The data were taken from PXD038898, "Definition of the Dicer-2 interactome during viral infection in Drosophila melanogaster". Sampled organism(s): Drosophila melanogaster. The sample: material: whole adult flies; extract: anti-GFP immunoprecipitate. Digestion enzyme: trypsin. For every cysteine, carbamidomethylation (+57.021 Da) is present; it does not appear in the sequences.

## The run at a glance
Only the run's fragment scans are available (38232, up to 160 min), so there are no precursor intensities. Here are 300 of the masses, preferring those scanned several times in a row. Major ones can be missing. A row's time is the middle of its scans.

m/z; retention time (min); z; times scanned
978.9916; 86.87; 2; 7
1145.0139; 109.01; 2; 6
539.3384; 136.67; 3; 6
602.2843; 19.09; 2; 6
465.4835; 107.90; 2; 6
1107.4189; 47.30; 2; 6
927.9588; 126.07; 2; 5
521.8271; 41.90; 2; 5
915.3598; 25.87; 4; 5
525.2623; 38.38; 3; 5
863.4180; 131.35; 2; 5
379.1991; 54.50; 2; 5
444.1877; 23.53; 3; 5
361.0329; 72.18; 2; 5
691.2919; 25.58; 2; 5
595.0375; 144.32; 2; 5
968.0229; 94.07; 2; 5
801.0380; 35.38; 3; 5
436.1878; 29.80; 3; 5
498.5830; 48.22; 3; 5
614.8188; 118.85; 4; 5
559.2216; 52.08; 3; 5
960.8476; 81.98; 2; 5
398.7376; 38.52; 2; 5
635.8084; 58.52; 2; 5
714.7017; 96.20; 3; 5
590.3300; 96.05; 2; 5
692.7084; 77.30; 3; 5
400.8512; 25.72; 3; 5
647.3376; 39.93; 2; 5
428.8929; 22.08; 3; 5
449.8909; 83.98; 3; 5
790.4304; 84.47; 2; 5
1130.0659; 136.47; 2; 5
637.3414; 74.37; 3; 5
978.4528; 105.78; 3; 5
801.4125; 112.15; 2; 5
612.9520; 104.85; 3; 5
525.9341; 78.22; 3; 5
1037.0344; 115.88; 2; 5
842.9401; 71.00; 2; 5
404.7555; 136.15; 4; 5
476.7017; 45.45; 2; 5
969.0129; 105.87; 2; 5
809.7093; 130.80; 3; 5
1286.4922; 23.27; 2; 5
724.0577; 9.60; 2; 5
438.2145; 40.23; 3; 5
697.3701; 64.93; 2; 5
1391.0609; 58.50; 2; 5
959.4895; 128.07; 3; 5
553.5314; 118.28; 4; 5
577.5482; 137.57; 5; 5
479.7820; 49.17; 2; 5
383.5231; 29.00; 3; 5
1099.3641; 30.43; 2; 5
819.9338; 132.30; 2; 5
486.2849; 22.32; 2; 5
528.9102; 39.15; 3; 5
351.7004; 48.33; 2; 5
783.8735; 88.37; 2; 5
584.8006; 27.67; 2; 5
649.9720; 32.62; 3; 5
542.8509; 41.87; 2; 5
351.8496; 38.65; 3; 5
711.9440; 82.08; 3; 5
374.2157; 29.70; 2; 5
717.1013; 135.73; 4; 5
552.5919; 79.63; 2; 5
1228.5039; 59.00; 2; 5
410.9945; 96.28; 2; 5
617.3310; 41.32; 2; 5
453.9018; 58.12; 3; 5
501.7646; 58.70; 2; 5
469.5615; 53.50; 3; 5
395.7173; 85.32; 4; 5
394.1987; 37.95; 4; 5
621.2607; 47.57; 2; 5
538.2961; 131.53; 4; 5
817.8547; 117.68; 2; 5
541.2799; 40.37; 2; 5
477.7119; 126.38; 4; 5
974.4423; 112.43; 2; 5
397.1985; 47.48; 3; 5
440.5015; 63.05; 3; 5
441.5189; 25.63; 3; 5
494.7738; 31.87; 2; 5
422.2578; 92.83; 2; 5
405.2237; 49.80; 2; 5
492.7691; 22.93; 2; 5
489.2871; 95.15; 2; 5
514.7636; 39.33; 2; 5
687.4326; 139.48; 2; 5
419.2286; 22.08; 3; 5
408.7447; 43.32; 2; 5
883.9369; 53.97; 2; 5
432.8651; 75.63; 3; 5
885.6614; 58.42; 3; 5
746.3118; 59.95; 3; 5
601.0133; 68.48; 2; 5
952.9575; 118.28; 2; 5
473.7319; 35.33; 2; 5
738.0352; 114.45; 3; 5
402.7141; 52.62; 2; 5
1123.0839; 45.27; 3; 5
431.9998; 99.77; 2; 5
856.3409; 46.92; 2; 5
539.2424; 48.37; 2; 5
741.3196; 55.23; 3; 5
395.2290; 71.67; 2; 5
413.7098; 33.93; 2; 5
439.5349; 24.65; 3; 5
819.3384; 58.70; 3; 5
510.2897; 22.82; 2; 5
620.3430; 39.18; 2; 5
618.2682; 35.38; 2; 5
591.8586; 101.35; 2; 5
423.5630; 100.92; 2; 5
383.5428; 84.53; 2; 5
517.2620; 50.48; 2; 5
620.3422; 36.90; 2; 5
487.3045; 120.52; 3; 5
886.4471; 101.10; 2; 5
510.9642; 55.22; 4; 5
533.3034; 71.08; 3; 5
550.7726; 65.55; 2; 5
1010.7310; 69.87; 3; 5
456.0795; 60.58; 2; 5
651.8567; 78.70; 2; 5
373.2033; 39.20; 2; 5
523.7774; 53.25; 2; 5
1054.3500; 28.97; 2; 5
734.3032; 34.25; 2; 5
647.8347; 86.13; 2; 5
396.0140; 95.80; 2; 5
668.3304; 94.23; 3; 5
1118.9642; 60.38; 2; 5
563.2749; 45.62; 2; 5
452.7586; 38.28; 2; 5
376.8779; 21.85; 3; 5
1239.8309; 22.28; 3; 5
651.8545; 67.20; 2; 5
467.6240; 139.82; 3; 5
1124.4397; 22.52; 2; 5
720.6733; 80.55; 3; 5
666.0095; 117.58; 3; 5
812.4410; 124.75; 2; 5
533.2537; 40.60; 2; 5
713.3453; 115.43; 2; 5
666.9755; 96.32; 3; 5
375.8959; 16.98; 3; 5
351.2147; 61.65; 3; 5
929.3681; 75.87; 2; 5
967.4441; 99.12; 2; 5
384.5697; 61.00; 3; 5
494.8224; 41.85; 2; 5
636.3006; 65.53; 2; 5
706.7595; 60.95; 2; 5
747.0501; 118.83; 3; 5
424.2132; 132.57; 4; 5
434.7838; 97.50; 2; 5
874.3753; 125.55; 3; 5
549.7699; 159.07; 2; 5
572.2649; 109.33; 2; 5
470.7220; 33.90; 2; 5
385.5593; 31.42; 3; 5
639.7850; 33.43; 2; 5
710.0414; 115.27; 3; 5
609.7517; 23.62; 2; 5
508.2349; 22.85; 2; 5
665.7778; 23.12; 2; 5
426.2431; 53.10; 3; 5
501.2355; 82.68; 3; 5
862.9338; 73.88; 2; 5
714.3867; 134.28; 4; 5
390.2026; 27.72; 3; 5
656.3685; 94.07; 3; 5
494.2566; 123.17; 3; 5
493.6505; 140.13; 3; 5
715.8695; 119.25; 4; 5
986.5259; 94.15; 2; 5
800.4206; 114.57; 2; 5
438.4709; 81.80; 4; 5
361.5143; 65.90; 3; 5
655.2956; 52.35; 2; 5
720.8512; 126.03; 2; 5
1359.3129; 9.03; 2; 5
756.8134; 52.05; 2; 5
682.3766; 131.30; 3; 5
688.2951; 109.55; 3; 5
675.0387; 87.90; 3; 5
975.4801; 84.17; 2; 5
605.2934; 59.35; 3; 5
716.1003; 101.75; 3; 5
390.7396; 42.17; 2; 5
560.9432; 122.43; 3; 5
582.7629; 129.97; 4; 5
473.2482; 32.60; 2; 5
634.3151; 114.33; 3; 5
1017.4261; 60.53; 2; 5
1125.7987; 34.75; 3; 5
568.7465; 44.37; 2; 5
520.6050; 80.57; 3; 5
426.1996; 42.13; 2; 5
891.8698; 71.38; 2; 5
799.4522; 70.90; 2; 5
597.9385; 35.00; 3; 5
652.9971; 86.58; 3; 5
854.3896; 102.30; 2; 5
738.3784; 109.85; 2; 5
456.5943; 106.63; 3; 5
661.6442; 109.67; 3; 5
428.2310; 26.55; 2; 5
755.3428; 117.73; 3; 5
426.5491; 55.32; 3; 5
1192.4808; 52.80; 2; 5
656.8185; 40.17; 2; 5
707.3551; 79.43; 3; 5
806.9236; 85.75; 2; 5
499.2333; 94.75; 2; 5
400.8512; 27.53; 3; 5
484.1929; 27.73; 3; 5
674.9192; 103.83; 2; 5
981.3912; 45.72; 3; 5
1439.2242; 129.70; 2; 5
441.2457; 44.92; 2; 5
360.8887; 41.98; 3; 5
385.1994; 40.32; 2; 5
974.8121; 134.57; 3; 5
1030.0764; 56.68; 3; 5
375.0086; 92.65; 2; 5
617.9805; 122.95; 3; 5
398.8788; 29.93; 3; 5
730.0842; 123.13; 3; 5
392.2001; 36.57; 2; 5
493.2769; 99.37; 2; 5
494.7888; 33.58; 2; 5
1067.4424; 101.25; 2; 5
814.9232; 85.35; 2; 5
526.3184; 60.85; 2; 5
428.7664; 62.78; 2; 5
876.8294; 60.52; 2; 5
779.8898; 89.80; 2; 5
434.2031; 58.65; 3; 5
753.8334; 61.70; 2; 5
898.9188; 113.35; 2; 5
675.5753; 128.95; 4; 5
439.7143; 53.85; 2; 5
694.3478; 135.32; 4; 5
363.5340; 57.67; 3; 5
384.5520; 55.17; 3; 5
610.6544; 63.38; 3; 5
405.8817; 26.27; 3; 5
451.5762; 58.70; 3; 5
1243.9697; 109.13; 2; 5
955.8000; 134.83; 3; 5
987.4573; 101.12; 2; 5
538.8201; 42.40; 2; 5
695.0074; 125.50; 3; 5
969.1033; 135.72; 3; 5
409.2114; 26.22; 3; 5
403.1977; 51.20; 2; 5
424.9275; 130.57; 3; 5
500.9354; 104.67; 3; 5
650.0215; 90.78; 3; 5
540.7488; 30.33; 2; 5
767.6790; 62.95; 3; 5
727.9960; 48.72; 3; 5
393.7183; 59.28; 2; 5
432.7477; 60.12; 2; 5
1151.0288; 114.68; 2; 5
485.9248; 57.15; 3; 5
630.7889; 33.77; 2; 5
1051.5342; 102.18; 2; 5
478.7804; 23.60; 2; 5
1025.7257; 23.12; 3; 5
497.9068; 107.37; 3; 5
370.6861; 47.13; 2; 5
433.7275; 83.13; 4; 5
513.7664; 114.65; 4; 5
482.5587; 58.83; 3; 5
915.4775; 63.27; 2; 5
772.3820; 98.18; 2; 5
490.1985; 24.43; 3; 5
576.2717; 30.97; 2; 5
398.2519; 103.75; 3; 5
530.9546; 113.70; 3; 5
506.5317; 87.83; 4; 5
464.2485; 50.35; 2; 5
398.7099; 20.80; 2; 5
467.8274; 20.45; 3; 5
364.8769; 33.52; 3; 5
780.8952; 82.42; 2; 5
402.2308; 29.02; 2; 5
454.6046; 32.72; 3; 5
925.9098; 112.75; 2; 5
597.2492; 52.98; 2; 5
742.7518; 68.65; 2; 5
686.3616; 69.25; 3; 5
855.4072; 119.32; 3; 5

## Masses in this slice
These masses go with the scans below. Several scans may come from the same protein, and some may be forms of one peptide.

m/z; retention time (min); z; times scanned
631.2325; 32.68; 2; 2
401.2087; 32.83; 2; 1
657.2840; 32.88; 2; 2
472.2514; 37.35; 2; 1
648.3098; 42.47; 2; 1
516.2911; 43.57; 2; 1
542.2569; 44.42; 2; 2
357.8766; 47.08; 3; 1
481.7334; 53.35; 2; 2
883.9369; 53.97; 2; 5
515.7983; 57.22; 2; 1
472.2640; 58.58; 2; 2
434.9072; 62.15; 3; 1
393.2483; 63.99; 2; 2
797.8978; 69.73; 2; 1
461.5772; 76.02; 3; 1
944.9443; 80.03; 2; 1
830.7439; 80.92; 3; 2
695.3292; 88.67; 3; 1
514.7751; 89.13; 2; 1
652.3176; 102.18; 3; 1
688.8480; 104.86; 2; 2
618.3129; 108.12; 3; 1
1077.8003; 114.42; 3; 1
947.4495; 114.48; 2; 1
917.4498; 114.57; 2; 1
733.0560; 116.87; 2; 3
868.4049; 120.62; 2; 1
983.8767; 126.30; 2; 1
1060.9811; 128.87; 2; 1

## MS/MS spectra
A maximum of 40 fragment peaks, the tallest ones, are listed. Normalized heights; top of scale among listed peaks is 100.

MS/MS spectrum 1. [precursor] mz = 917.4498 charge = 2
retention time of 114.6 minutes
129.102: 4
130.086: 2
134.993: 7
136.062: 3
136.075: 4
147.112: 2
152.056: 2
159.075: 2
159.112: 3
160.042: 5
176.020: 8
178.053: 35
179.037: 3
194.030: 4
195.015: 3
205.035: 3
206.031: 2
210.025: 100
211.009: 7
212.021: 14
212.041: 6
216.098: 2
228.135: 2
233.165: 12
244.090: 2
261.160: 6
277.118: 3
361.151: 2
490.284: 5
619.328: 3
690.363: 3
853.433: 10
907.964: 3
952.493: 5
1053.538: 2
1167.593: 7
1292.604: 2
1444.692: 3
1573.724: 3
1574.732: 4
Marked peaks: 147.112 (y1), 490.284 (y4), 619.328 (y5), 690.363 (y6), 853.433 (y7), 952.493 (y8), 1053.538 (y9), 1167.593 (y10), 1444.692 (y13), 1573.724 (y14), 261.160 (b2), 129.102 (y1-H2O), 130.086 (y1-NH3), 233.165 (a2), 244.090 (EGG internal), 136.075 (immonium Y), 1574.732 (y14 M+1)
Top hit: LFEGGYNTVYAETLEK 0.99
Source protein: Isoform 9 of Troponin T, skeletal muscle (up, P19351-9)

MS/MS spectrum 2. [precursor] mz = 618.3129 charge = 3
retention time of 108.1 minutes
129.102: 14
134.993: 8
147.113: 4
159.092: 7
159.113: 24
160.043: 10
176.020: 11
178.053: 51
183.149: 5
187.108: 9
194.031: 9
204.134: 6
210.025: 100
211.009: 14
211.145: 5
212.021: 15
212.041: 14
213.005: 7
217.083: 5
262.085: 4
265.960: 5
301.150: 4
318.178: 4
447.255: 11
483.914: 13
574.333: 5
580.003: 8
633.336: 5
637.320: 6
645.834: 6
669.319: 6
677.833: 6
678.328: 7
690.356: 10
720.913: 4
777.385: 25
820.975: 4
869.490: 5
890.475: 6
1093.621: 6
Marked peaks: no assignments
Top hit: no reliable match

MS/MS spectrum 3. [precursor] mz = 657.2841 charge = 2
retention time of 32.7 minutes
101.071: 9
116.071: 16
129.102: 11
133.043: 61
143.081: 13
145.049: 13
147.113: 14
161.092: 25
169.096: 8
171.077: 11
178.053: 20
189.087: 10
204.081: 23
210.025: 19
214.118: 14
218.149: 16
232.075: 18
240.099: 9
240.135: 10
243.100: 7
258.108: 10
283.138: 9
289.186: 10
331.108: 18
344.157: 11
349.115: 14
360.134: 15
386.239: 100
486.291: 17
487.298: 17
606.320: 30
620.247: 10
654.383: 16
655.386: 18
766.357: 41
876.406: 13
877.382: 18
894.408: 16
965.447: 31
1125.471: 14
Marked peaks: 147.113 (y1), 218.149 (y2), 289.186 (y3), 386.239 (y4), 606.320 (y6), 766.357 (y7), 894.408 (y8), 965.447 (y9), 1125.471 (y10), 189.087 (b2), 349.115 (b3), 129.102 (y1-H2O), 877.382 (y8-NH3), 171.077 (b2-H2O), 331.108 (b3-H2O), 161.092 (a2), 143.081 (AA internal), 169.096 (PA internal), 204.081 (CA-CO internal), 232.075 (CA internal), 240.135 (PAA internal), 360.134 (CAQ internal), 101.071 (immonium Q), 133.043 (immonium C(cam))
Top hit: STCAQCGYPAAK 0.99
Source protein: Large ribosomal subunit protein eL37A (RpL37-1, Q9VXX8)

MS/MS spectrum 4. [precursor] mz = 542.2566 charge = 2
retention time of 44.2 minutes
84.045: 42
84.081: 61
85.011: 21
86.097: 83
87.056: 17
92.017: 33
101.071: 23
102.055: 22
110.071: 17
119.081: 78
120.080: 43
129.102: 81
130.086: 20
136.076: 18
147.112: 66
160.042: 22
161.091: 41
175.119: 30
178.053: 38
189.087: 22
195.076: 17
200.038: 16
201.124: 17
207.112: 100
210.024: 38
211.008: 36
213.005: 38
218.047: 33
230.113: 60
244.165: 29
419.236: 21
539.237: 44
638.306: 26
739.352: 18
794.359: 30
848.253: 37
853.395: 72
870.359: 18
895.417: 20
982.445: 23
Marked peaks: 175.119 (y1), 539.237 (y4), 638.306 (y5), 739.352 (y6), 853.395 (y7), 230.113 (b2), 84.045 (immonium Q-NH3), 87.056 (immonium N), 101.071 (immonium Q), 120.080 (immonium F)
Top hit: TQNTVFCGR selected as M+1 0.99
Source protein: Hpr1 (Hpr1, Q9VNI8)

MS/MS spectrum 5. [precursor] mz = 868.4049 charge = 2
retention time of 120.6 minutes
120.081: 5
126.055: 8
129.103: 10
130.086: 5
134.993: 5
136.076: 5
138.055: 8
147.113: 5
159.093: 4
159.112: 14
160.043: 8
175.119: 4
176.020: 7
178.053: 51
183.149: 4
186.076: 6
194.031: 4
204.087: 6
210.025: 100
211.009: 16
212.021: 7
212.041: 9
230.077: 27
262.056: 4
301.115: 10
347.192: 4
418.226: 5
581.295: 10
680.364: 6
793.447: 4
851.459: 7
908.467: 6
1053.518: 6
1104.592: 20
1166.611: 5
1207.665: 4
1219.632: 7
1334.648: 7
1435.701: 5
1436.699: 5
Marked peaks: 147.113 (y1), 347.192 (y3), 418.226 (y4), 581.295 (y5), 680.364 (y6), 793.447 (y7), 908.467 (y8), 1104.592 (y10), 1219.632 (y11), 1334.648 (y12), 1435.701 (y13), 230.077 (b2), 301.115 (b3), 129.103 (y1-H2O), 130.086 (y1-NH3), 136.076 (immonium Y), 1436.699 (y13 M+1)
Top hit: DNATDDPVDLVYAAEK 0.99
Source protein: Polycomb group protein Pc (Pc, P26017)

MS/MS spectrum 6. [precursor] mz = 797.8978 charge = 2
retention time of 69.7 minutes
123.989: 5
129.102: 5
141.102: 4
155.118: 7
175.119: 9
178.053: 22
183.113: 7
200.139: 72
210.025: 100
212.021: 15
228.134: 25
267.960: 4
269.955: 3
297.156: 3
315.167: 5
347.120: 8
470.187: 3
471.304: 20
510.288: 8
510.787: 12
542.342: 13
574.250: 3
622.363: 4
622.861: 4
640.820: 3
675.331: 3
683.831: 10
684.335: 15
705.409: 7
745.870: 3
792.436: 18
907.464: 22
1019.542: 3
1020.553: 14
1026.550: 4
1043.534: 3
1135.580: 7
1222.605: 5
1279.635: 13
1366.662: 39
Marked peaks: 175.119 (y1), 471.304 (y4), 542.342 (y5), 705.409 (y6), 792.436 (y7), 907.464 (y8), 1020.553 (y9), 510.787 (y9++), 1135.580 (y10), 1222.605 (y11), 1279.635 (y12), 1366.662 (y13), 683.831 (y13++), 228.134 (b2), 315.167 (b3), 574.250 (b6), 675.331 (y13-NH3++), 297.156 (b3-H2O), 200.139 (a2), 347.120 (SGSD internal), 684.335 (y13++ M+1)
Top hit: NISGSDIDSYAPAKR selected as M+1 0.99
Source protein: Flightin (fln, P35554)

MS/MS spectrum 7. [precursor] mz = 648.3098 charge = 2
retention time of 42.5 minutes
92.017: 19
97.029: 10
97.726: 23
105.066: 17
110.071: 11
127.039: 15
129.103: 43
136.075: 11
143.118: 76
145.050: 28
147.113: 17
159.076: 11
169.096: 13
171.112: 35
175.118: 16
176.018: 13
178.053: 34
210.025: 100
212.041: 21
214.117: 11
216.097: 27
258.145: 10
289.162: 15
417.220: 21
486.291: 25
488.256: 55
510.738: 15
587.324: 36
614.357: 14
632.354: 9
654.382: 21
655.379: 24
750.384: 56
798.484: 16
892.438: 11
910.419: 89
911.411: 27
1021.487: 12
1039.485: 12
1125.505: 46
Marked peaks: 175.118 (y1), 289.162 (y2), 417.220 (y3), 488.256 (y4), 587.324 (y5), 750.384 (y6), 910.419 (y7), 1125.505 (y9), 171.112 (b2), 258.145 (b3), 143.118 (a2), 216.097 (SQ internal), 136.075 (immonium Y)
Top hit: AVSQCYVAQNR 0.99
Source protein: Nuclear RNA export factor 2 (nxf2, Q9VV73)

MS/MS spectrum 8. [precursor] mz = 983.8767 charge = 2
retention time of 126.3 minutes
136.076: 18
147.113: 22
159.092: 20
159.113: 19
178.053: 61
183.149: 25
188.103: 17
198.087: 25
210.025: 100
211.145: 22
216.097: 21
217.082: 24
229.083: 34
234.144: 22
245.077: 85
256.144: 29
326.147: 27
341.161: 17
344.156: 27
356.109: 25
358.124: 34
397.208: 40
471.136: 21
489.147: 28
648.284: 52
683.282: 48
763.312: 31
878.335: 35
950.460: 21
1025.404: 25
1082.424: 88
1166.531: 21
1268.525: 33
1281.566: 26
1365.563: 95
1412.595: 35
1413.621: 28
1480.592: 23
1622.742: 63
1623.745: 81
Marked peaks: 147.113 (y1), 648.284 (y6), 763.312 (y7), 878.335 (y8), 1025.404 (y9), 1082.424 (y10), 1268.525 (y11), 1365.563 (y12), 683.282 (y12++), 1480.592 (y13), 229.083 (b2), 358.124 (b3), 341.161 (PWG internal), 489.147 (DEED internal), 159.092 (immonium W)
Top hit: [Acetyl]-ADEEDPWGFDDGGEEEK 0.99
Source protein: Flightin (fln, P35554)

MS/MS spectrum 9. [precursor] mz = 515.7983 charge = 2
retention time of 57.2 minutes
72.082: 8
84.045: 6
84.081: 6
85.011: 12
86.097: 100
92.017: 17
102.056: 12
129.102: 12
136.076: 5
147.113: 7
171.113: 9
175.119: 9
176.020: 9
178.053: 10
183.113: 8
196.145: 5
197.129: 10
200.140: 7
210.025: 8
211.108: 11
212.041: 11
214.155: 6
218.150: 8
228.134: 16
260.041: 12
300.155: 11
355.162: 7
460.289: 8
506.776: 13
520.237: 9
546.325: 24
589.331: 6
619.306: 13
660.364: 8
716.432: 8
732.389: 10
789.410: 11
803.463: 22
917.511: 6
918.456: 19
Marked peaks: 147.113 (y1), 218.150 (y2), 546.325 (y6), 716.432 (y8), 803.463 (y9), 917.511 (y10), 228.134 (b2), 129.102 (y1-H2O), 211.108 (b2-NH3), 355.162 (b4-NH3), 200.140 (a2), 171.113 (GI internal), 84.081 (immonium K-NH3), 86.097 (immonium L/I)
Top hit: LNSGIGSAIAK 0.99
Source protein: Uncoordinated 115a, isoform B (Unc-115a, E1JIH3)

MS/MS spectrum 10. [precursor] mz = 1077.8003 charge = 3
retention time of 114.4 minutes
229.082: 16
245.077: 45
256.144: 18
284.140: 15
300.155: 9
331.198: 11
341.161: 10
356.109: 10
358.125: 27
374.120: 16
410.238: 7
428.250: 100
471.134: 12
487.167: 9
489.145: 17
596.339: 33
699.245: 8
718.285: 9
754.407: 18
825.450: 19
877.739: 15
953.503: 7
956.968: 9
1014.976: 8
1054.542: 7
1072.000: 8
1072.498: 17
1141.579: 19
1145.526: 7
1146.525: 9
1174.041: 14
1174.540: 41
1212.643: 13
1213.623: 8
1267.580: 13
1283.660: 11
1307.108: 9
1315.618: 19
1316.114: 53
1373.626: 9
Relative to scan 8, this peptide measures about 1264.64 Da heavier. The peaks in common include that scan's b2 and b3. Moved by the same mass, divided by the ion's charge: scan 8's y12++ to 1315.618 (y26++ here).
Marked peaks: 331.198 (y3), 428.250 (y4), 596.339 (y6), 754.407 (y8), 825.450 (y9), 953.503 (y10), 1054.542 (y11), 1141.579 (y12), 1283.660 (y14), 956.968 (y20++), 1072.000 (y22++), 1145.526 (y23++), 1174.041 (y24++), 1315.618 (y26++), 229.082 (b2), 358.125 (b3), 487.167 (b4), 699.245 (b6), 410.238 (y4-H2O), 1307.108 (y26-NH3++), 245.077 (DE internal), 256.144 (PW-CO internal), 284.140 (PW internal), 341.161 (PWG internal), 356.109 (DEE-H2O internal), 374.120 (DEE internal), 489.145 (DEED internal), 718.285 (PWGFDD internal), 1072.498 (y22++ M+1), 1316.114 (y26++ M+1)
Top hit: [Acetyl]-ADEEDPWGFDDGGEEEKAASTQAGTPAPPSK 0.99
Source protein: Flightin (fln, P35554)

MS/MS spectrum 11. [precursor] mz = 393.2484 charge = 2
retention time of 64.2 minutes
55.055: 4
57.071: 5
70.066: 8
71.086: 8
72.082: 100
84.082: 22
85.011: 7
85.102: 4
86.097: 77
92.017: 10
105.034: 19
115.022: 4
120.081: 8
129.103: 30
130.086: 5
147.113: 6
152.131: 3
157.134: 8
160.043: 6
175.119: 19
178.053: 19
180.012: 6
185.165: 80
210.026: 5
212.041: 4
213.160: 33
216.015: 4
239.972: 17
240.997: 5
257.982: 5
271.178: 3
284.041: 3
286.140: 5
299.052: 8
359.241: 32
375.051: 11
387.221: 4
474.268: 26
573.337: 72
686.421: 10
Marked peaks: 175.119 (y1), 359.241 (y3), 474.268 (y4), 573.337 (y5), 686.421 (y6), 213.160 (b2), 271.178 (y2-NH3), 185.165 (a2), 286.140 (VDA internal), 72.082 (immonium V), 86.097 (immonium L/I)
Top hit: VLVDAIR 0.90
Source protein: Uncoordinated 115a, isoform B (Unc-115a, E1JIH3)

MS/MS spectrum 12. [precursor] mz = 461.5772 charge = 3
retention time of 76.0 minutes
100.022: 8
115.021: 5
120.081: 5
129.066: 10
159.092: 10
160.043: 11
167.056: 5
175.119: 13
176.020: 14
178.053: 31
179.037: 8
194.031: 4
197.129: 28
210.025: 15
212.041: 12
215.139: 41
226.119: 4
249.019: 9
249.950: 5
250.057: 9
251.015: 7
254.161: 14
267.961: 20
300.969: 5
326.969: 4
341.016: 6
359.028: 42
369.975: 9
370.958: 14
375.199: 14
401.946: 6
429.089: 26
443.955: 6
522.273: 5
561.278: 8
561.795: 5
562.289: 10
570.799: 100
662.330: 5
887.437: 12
Marked peaks: 175.119 (y1), 375.199 (y3), 561.278 (y4), 662.330 (y5), 887.437 (y7), 522.273 (y8++), 570.799 (y9++), 561.795 (y9-H2O++), 562.289 (y9-NH3++), 215.139 (a2), 159.092 (immonium W)
Top hit: EIPRPQTWAER 0.99
Source protein: Flightin (fln, P35554)

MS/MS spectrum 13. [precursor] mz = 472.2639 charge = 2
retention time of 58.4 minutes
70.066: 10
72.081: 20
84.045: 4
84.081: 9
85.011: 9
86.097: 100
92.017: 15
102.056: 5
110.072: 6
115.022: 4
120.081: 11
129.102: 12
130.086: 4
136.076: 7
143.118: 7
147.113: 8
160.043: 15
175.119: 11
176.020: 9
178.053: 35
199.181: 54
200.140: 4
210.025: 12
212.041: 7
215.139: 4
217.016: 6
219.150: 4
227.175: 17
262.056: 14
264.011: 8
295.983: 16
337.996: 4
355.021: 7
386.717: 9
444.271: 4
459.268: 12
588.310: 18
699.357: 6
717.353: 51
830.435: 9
Marked peaks: 175.119 (y1), 459.268 (y4), 588.310 (y5), 717.353 (y6), 830.435 (y7), 227.175 (b2), 199.181 (a2), 84.045 (immonium E-H2O), 86.097 (immonium L/I), 102.056 (immonium E)
Top hit: LLEEGNLR 0.99
Source protein: Nucleolar protein 58 (nop5, Q9VM69)

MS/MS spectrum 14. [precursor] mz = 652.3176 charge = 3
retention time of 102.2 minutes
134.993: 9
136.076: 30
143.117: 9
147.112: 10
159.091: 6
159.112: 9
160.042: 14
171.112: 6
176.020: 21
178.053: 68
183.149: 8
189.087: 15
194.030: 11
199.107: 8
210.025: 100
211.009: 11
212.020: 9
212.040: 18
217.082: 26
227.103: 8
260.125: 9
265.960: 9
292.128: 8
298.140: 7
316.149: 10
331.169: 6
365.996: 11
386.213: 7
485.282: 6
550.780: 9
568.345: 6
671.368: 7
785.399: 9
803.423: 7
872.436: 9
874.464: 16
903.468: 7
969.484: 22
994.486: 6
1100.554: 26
Marked peaks: 147.112 (y1), 803.423 (y7), 874.464 (y8), 1100.554 (y10), 550.780 (y10++), 217.082 (b2), 316.149 (b3), 671.368 (y6-NH3), 298.140 (b3-H2O), 189.087 (a2), 136.076 (immonium Y)
Top hit: SEVFTYQPEADNTLNVK 0.90
Source protein: Nucleolar protein 58 (nop5, Q9VM69)
Further peaks fit a co-eluting peptide: SNSLDNVEQPSNWVNPR [z=3] - 386.213 (y3), 485.282 (y4), 785.399 (y6), 872.436 (y7), 969.484 (y8)

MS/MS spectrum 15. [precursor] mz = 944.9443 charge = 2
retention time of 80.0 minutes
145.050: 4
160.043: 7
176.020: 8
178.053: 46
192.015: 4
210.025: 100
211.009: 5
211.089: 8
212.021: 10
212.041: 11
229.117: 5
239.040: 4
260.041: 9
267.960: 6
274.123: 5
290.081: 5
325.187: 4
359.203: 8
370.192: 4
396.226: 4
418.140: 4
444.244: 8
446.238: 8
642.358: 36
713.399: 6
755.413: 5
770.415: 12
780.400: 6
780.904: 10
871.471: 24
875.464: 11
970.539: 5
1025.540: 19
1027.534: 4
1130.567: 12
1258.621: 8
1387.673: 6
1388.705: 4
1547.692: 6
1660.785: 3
Marked peaks: 359.203 (y3), 446.238 (y4), 642.358 (y6), 713.399 (y7), 770.415 (y8), 871.471 (y9), 970.539 (y10), 1130.567 (y11), 1258.621 (y12), 1387.673 (y13), 1547.692 (y14), 1660.785 (y15), 229.117 (b2), 325.187 (GAPV internal), 418.140 (CEQ internal)
Top hit: EVLCEQCVTGAPVSPSR 0.99
Source protein: Uncoordinated 115a, isoform B (Unc-115a, E1JIH3)

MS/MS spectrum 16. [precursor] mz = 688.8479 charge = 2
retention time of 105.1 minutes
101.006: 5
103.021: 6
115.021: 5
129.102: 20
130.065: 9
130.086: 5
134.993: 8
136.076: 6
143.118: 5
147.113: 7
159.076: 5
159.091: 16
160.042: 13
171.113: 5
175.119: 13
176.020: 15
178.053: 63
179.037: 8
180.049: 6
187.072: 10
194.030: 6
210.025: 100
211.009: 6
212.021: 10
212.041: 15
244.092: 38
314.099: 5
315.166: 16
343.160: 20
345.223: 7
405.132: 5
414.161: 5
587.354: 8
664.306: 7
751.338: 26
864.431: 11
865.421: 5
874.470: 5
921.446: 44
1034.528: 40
Marked peaks: 175.119 (y1), 664.306 (y6), 751.338 (y7), 921.446 (y9), 1034.528 (y10), 187.072 (b2), 244.092 (b3), 343.160 (b4), 159.076 (a2), 315.166 (a4)
Top hit: DAGVLGLSSAAMER 0.99
Source protein: Isoform 9 of Troponin T, skeletal muscle (up, P19351-9) (or a close relative)

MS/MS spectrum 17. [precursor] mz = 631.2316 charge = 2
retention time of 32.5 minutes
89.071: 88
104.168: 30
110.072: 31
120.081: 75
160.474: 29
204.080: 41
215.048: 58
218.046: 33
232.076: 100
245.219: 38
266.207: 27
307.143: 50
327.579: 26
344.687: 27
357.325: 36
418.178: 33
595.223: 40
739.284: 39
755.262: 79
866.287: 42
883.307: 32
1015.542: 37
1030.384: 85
Marked peaks: 307.143 (y2), 595.223 (y4), 755.262 (y5), 883.307 (y6), 1030.384 (y7), 232.076 (b2), 418.178 (y3-NH3), 866.287 (y6-NH3), 204.080 (a2), 120.081 (immonium F)
Top hit: ACFQCCQCK 0.99
Source protein: Uncoordinated 115a, isoform B (Unc-115a, E1JIH3)

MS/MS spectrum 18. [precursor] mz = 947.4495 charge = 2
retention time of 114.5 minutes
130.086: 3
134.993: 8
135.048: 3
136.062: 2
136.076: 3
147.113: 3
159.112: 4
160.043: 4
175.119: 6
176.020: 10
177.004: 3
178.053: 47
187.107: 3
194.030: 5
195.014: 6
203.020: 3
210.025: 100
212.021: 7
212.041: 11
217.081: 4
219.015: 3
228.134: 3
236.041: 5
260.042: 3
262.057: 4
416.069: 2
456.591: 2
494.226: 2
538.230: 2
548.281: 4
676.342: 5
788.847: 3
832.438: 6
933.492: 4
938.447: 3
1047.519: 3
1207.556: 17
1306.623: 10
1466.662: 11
Marked peaks: 175.119 (y1), 548.281 (y4), 676.342 (y5), 832.438 (y7), 933.492 (y8), 1047.519 (y9), 1207.556 (y10), 1306.623 (y11), 1466.662 (y12), 788.847 (y13-H2O++), 938.447 (p-H2O++)
Top hit: LSVQCVCNTGVQELMR 0.99
Source protein: Nucleolar protein 58 (nop5, Q9VM69)

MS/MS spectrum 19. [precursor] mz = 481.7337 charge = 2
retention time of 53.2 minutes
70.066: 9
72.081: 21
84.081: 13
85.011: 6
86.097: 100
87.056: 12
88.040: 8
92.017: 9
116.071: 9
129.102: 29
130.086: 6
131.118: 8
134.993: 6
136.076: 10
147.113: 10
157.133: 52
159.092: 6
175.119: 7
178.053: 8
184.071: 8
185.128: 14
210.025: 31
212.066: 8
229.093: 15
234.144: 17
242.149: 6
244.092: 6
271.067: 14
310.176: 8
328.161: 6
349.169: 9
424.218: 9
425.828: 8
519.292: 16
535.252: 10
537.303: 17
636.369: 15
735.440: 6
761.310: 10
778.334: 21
Marked peaks: 147.113 (y1), 234.144 (y2), 349.169 (y3), 535.252 (y4), 778.334 (y6), 185.128 (b2), 129.102 (y1-H2O), 130.086 (y1-NH3), 761.310 (y6-NH3), 157.133 (a2), 244.092 (NE internal), 84.081 (immonium K-NH3), 86.097 (immonium L/I), 87.056 (immonium N), 88.040 (immonium D), 159.092 (immonium W)
Top hit: ALNEWDSK 0.99
Source protein: Eukaryotic translation initiation factor 3 subunit D-1 (eIF3d1, Q9VCK0) (or a close relative)
Further peaks fit a co-eluting peptide: NNVVINYK [z=2] - 229.093 (b2), 310.176 (y2), 328.161 (b3), 424.218 (y3), 537.303 (y4), 636.369 (y5), 735.440 (y6)

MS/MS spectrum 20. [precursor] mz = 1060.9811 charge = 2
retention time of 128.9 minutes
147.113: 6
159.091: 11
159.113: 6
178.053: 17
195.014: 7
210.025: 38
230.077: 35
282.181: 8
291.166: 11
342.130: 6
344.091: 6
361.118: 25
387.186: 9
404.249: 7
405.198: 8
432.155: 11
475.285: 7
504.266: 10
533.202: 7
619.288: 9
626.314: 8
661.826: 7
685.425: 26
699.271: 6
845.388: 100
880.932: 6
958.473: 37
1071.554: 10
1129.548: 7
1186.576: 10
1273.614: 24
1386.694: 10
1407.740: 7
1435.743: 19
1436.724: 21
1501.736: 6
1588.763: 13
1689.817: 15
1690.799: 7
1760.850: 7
Marked peaks: 147.113 (y1), 405.198 (y3), 504.266 (y4), 619.288 (y5), 845.388 (y7), 958.473 (y8), 1071.554 (y9), 1186.576 (y10), 1273.614 (y11), 1386.694 (y12), 1501.736 (y13), 1588.763 (y14), 1689.817 (y15), 1760.850 (y16), 880.932 (y16++), 230.077 (b2), 361.118 (b3), 432.155 (b4), 533.202 (b5), 387.186 (y3-H2O), 344.091 (b3-NH3), 342.130 (PED internal)
Top hit: DNMATSDLSDILPEDVEEK 0.99
Source protein: Nucleolar protein 58 (nop5, Q9VM69)

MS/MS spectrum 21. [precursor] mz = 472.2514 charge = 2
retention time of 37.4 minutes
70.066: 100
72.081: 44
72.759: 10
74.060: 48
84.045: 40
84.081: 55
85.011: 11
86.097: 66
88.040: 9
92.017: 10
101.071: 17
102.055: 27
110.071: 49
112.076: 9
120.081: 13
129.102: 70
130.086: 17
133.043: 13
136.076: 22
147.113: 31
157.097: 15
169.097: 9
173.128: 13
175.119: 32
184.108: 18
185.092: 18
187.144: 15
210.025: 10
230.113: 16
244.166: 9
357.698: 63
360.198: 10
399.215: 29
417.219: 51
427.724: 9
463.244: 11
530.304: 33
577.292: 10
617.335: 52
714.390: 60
Marked peaks: 175.119 (y1), 360.198 (y4), 417.219 (y5), 530.304 (y6), 617.335 (y7), 714.390 (y8), 357.698 (y8++), 230.113 (b3), 399.215 (y9-H2O++), 427.724 (y10-H2O++), 101.071 (a2), 463.244 (p-H2O++), 157.097 (PS-CO internal), 185.092 (PS internal), 70.066 (immonium P), 74.060 (immonium T), 86.097 (immonium L/I)
Top hit: AGTPSLGAGGR 0.99
Source protein: Junctophilin (jp, Q966S5)

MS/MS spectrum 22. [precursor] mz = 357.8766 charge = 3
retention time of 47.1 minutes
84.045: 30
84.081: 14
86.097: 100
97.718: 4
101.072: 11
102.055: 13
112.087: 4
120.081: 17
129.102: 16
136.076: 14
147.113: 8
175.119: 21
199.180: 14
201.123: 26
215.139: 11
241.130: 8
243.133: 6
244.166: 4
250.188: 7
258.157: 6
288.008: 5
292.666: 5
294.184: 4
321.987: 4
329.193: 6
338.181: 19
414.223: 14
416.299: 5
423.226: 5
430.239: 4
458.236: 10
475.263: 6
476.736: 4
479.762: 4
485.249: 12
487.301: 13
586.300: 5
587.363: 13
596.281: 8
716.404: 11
Marked peaks: 147.113 (y1), 416.299 (y3), 587.363 (y5), 294.184 (y5++), 716.404 (y6), 423.226 (y7++), 479.762 (y8++), 129.102 (y1-H2O), 414.223 (y7-H2O++), 199.180 (a2), 84.045 (immonium E-H2O), 84.081 (immonium K-NH3), 86.097 (immonium L/I), 102.055 (immonium E), 112.087 (immonium R-NH3)
Top hit: LLEEGNLRK 0.99
Source protein: Nucleolar protein 58 (nop5, Q9VM69)

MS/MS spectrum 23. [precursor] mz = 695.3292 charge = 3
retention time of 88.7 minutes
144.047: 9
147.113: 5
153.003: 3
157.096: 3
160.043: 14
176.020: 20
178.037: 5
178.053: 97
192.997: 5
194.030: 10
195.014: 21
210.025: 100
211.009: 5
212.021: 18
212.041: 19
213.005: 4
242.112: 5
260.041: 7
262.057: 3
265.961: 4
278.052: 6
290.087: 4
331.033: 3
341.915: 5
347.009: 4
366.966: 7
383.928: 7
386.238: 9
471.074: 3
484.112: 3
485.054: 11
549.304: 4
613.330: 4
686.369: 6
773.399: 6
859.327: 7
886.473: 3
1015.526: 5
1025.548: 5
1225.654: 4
Marked peaks: 147.113 (y1), 386.238 (y4), 549.304 (y5), 686.369 (y6), 773.399 (y7), 886.473 (y8), 1015.526 (y9), 1225.654 (y11), 613.330 (y11++), 242.112 (b3), 859.327 (b8), 157.096 (a2)
Top hit: SPGMNNEEPIELSHYPAAK 0.90
Source protein: Uncoordinated 115a, isoform B (Unc-115a, E1JIH3)

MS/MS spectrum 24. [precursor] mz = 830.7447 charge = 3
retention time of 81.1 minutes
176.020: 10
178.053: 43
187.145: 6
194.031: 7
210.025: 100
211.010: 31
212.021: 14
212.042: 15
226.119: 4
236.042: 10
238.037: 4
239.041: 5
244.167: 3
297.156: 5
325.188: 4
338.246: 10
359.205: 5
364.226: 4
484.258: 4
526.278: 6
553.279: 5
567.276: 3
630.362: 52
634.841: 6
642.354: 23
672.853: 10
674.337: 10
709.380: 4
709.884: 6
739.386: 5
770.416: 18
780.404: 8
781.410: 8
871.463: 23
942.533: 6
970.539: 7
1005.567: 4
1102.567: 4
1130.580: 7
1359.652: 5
Marked peaks: 359.205 (y3), 642.354 (y6), 770.416 (y8), 871.463 (y9), 970.539 (y10), 1130.580 (y11), 942.533 (b9), 1102.567 (b10), 1359.652 (b12), 297.156 (b3-H2O), 226.119 (GAP internal), 325.188 (GAPV internal)
Top hit: VTNTGKEVLCEQCVTGAPVSPSR selected as M+1 0.90
Source protein: Uncoordinated 115a, isoform B (Unc-115a, E1JIH3)

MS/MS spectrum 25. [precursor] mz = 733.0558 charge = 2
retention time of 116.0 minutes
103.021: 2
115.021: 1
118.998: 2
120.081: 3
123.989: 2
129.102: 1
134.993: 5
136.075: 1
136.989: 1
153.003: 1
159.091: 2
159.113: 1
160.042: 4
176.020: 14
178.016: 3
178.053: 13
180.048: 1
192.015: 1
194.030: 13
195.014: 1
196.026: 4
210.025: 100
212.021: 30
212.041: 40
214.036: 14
Marked peaks: no assignments
Top hit: no confident match

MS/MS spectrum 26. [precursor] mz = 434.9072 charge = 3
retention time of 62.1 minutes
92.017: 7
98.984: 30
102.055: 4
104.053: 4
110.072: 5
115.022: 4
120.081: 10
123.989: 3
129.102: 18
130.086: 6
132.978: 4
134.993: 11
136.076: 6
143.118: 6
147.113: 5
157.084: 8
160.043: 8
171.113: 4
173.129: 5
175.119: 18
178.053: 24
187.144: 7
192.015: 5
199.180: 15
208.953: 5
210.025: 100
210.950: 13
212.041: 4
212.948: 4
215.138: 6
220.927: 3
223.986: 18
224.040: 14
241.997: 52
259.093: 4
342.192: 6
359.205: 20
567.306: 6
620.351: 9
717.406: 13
Marked peaks: 175.119 (y1), 620.351 (y5), 717.406 (y6), 359.205 (y6++), 199.180 (a2), 102.055 (immonium E), 136.076 (immonium Y)
Top hit: LLEETPPYGKR 0.90
Source protein: Hpr1 (Hpr1, Q9VNI8)

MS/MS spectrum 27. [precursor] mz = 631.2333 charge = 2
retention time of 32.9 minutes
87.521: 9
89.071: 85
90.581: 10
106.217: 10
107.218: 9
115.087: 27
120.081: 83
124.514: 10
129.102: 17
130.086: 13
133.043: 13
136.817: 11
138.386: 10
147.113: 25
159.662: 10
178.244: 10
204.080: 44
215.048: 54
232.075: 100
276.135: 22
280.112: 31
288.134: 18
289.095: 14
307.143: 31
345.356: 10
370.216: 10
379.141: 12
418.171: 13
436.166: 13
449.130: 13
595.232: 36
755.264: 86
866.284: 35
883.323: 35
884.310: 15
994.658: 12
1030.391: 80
Same precursor as scan 17 and at about the same time. Shared peaks include that scan's b2, y2, y4, y5, y6 and y7.
Marked peaks: 147.113 (y1), 307.143 (y2), 595.232 (y4), 755.264 (y5), 883.323 (y6), 1030.391 (y7), 232.075 (b2), 379.141 (b3), 129.102 (y1-H2O), 130.086 (y1-NH3), 418.171 (y3-NH3), 204.080 (a2), 276.135 (FQ internal), 289.095 (QC internal), 436.166 (CFQ internal), 449.130 (QCC internal), 120.081 (immonium F), 133.043 (immonium C(cam))
Top hit: ACFQCCQCK 0.99
Source protein: Uncoordinated 115a, isoform B (Unc-115a, E1JIH3)

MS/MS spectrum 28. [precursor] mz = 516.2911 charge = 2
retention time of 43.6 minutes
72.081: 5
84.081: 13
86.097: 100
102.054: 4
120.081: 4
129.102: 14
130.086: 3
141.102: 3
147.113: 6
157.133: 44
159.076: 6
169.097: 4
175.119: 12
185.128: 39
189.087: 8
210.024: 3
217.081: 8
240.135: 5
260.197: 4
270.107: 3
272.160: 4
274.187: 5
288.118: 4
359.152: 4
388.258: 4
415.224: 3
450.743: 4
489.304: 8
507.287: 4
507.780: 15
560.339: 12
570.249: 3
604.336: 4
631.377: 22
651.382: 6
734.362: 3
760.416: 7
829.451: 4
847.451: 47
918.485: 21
Marked peaks: 147.113 (y1), 260.197 (y2), 388.258 (y3), 489.304 (y4), 560.339 (y5), 631.377 (y6), 760.416 (y7), 847.451 (y8), 918.485 (y9), 185.128 (b2), 272.160 (b3), 129.102 (y1-H2O), 130.086 (y1-NH3), 415.224 (y8-H2O++), 450.743 (y9-H2O++), 157.133 (a2), 507.287 (p-H2O++), 507.780 (p-NH3++), 159.076 (AS internal), 189.087 (SE-CO internal), 217.081 (SE internal), 270.107 (ASE-H2O internal), 288.118 (ASE internal), 84.081 (immonium K-NH3), 86.097 (immonium L/I), 102.054 (immonium E)
Top hit: IASEAATQLK 0.99
Source protein: Polycomb group protein Pc (Pc, P26017)

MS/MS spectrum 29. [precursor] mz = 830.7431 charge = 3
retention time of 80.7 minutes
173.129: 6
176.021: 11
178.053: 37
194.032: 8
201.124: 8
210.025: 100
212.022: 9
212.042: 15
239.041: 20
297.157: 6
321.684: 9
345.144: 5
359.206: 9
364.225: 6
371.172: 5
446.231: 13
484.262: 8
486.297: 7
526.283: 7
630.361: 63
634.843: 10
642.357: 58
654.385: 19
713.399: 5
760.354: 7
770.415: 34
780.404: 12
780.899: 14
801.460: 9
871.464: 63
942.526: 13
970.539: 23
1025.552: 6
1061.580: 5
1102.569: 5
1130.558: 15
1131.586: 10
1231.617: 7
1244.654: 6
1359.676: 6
Marked peaks: 359.206 (y3), 446.231 (y4), 642.357 (y6), 321.684 (y6++), 713.399 (y7), 770.415 (y8), 871.464 (y9), 970.539 (y10), 1130.558 (y11), 201.124 (b2), 942.526 (b9), 1102.569 (b10), 1231.617 (b11), 1359.676 (b12), 760.354 (b13++), 297.157 (b3-H2O), 173.129 (a2)
Top hit: VTNTGKEVLCEQCVTGAPVSPSR selected as M+1 0.99
Source protein: Uncoordinated 115a, isoform B (Unc-115a, E1JIH3)

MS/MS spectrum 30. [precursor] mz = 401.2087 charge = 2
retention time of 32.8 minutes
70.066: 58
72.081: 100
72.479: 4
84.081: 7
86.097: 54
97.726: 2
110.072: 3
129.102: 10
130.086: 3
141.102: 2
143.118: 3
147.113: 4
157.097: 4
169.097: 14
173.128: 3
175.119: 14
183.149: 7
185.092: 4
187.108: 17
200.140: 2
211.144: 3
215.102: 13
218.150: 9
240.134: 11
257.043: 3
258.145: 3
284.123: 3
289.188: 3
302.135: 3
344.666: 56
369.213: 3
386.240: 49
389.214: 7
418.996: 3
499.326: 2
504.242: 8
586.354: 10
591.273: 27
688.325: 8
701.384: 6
Marked peaks: 175.119 (y1), 389.214 (y3), 504.242 (y4), 591.273 (y5), 688.325 (y6), 344.666 (y6++), 211.144 (b2), 183.149 (a2), 157.097 (PS-CO internal), 185.092 (PS internal), 70.066 (immonium P), 72.081 (immonium V), 86.097 (immonium L/I)
Top hit: LPSDVDR 0.99
Source protein: Uncoordinated 115a, isoform B (Unc-115a, E1JIH3)
Further peaks fit a co-eluting peptide: VDSIPAAK [z=2] - 147.113 (y1), 215.102 (b2), 218.150 (y2), 289.188 (y3), 302.135 (b3), 386.240 (y4), 499.326 (y5), 586.354 (y6), 701.384 (y7)

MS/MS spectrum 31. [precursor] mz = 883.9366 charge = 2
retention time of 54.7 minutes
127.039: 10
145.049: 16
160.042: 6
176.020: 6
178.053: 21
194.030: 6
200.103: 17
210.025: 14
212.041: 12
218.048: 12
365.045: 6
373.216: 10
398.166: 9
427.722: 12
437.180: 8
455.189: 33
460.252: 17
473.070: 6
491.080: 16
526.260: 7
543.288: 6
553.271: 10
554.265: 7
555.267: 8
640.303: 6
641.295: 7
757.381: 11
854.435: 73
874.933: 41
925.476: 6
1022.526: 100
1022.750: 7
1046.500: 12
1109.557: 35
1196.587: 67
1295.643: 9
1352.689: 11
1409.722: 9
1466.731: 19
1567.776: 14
Marked peaks: 373.216 (y3), 460.252 (y4), 757.381 (y7), 854.435 (y8), 925.476 (y9), 1022.526 (y10), 1109.557 (y11), 1196.587 (y12), 1295.643 (y13), 1352.689 (y14), 1409.722 (y15), 1466.731 (y16), 1567.776 (y17), 200.103 (b2), 398.166 (b5-NH3), 455.189 (b6-NH3), 553.271 (b7-H2O), 554.265 (b7-NH3), 640.303 (b8-H2O), 641.295 (b8-NH3), 874.933 (p-H2O++)
Top hit: QATGGGVSSPAPPAESPTR 0.99
Source protein: Uncoordinated 115a, isoform B (Unc-115a, E1JIH3)

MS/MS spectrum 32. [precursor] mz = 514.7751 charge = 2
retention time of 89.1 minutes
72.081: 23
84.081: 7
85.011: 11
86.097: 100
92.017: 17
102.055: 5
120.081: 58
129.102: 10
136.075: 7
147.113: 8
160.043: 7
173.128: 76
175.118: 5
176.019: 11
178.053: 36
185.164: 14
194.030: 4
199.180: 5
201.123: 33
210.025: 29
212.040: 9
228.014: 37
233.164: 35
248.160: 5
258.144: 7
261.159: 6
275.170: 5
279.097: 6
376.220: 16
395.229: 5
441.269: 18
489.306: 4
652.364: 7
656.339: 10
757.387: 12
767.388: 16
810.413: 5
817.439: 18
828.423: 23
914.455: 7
Marked peaks: 147.113 (y1), 248.160 (y2), 395.229 (y3), 656.339 (y6), 757.387 (y7), 828.423 (y8), 201.123 (b2), 129.102 (y1-H2O), 810.413 (y8-H2O), 173.128 (a2), 84.081 (immonium K-NH3), 86.097 (immonium L/I), 120.081 (immonium F)
Top hit: SLATGGFFTK 0.99
Source protein: Uncoordinated 115a, isoform B (Unc-115a, E1JIH3)

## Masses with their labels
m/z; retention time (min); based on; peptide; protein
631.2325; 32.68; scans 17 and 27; ACFQCCQCK; Unc-115a
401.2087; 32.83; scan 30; LPSDVDR; Unc-115a
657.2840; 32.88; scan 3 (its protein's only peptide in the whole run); STCAQCGYPAAK; RpL37-1 (rests on one peptide)
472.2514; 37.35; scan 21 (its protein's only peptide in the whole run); AGTPSLGAGGR; Junctophilin (Q966S5) (rests on one peptide)
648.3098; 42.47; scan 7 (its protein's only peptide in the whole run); AVSQCYVAQNR; nxf2 (rests on one peptide)
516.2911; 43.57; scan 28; IASEAATQLK; Pc
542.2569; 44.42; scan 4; TQNTVFCGR selected as M+1; Hpr1
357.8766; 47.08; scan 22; LLEEGNLRK; nop5
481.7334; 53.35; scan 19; ALNEWDSK; eIF3d1 (or a close relative)
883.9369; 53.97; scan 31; QATGGGVSSPAPPAESPTR; Unc-115a
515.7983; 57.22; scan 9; LNSGIGSAIAK; Unc-115a
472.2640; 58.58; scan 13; LLEEGNLR; nop5
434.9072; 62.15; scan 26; LLEETPPYGKR; Hpr1
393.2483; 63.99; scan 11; VLVDAIR; Unc-115a
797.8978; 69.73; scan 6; NISGSDIDSYAPAKR selected as M+1; fln
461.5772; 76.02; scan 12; EIPRPQTWAER; fln
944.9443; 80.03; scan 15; EVLCEQCVTGAPVSPSR; Unc-115a
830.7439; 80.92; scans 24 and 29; VTNTGKEVLCEQCVTGAPVSPSR selected as M+1; Unc-115a
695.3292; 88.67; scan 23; SPGMNNEEPIELSHYPAAK; Unc-115a
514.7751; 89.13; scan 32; SLATGGFFTK; Unc-115a
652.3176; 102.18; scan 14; SEVFTYQPEADNTLNVK; nop5
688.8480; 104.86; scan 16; DAGVLGLSSAAMER; Isoform 9 of Troponin T, skeletal muscle (P19351-9) (or a close relative)
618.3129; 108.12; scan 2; unknown; -
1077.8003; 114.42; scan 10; [Acetyl]-ADEEDPWGFDDGGEEEKAASTQAGTPAPPSK; fln
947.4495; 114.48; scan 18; LSVQCVCNTGVQELMR; nop5
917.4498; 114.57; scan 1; LFEGGYNTVYAETLEK; Isoform 9 of Troponin T, skeletal muscle (P19351-9)
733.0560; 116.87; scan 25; unknown; -
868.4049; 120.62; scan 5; DNATDDPVDLVYAAEK; Pc
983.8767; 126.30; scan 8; [Acetyl]-ADEEDPWGFDDGGEEEK; fln
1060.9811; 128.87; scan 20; DNMATSDLSDILPEDVEEK; nop5

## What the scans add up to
- Scans 1 and 16: 2 peptides of Isoform 9 of Troponin T, skeletal muscle (up, P19351-9). These scans cover residues 129-142 and 260-275 of its 374 residues. 1 of the peptides could also come from a close relative.
- Scans 4 and 26: 2 peptides of Hpr1 (Hpr1, Q9VNI8). These scans cover residues 157-165 and 373-383 of its 701 residues.
- Scans 5 and 28: 2 peptides of Polycomb group protein Pc (Pc, P26017). These scans cover residues 15-30 and 259-268 of its 390 residues.
- Scans 6, 8, 10 and 12: 4 peptides of Flightin (fln, P35554). These scans cover residues 2-32, 121-131 and 137-151 of its 182 residues.
- Scans 9, 11, 15, 17, 23, 24, 27, 29, 30, 31 and 32: 9 peptides of Uncoordinated 115a, isoform B (Unc-115a, E1JIH3). These scans cover residues 68-76, 78-87, 144-185, 475-481, 489-507, 583-593 and 797-803 of its 844 residues.
- Scans 13, 14, 18, 20 and 22: 5 peptides of Nucleolar protein 58 (nop5, Q9VM69). These scans cover residues 103-118, 216-234, 398-406 and 424-440 of its 511 residues.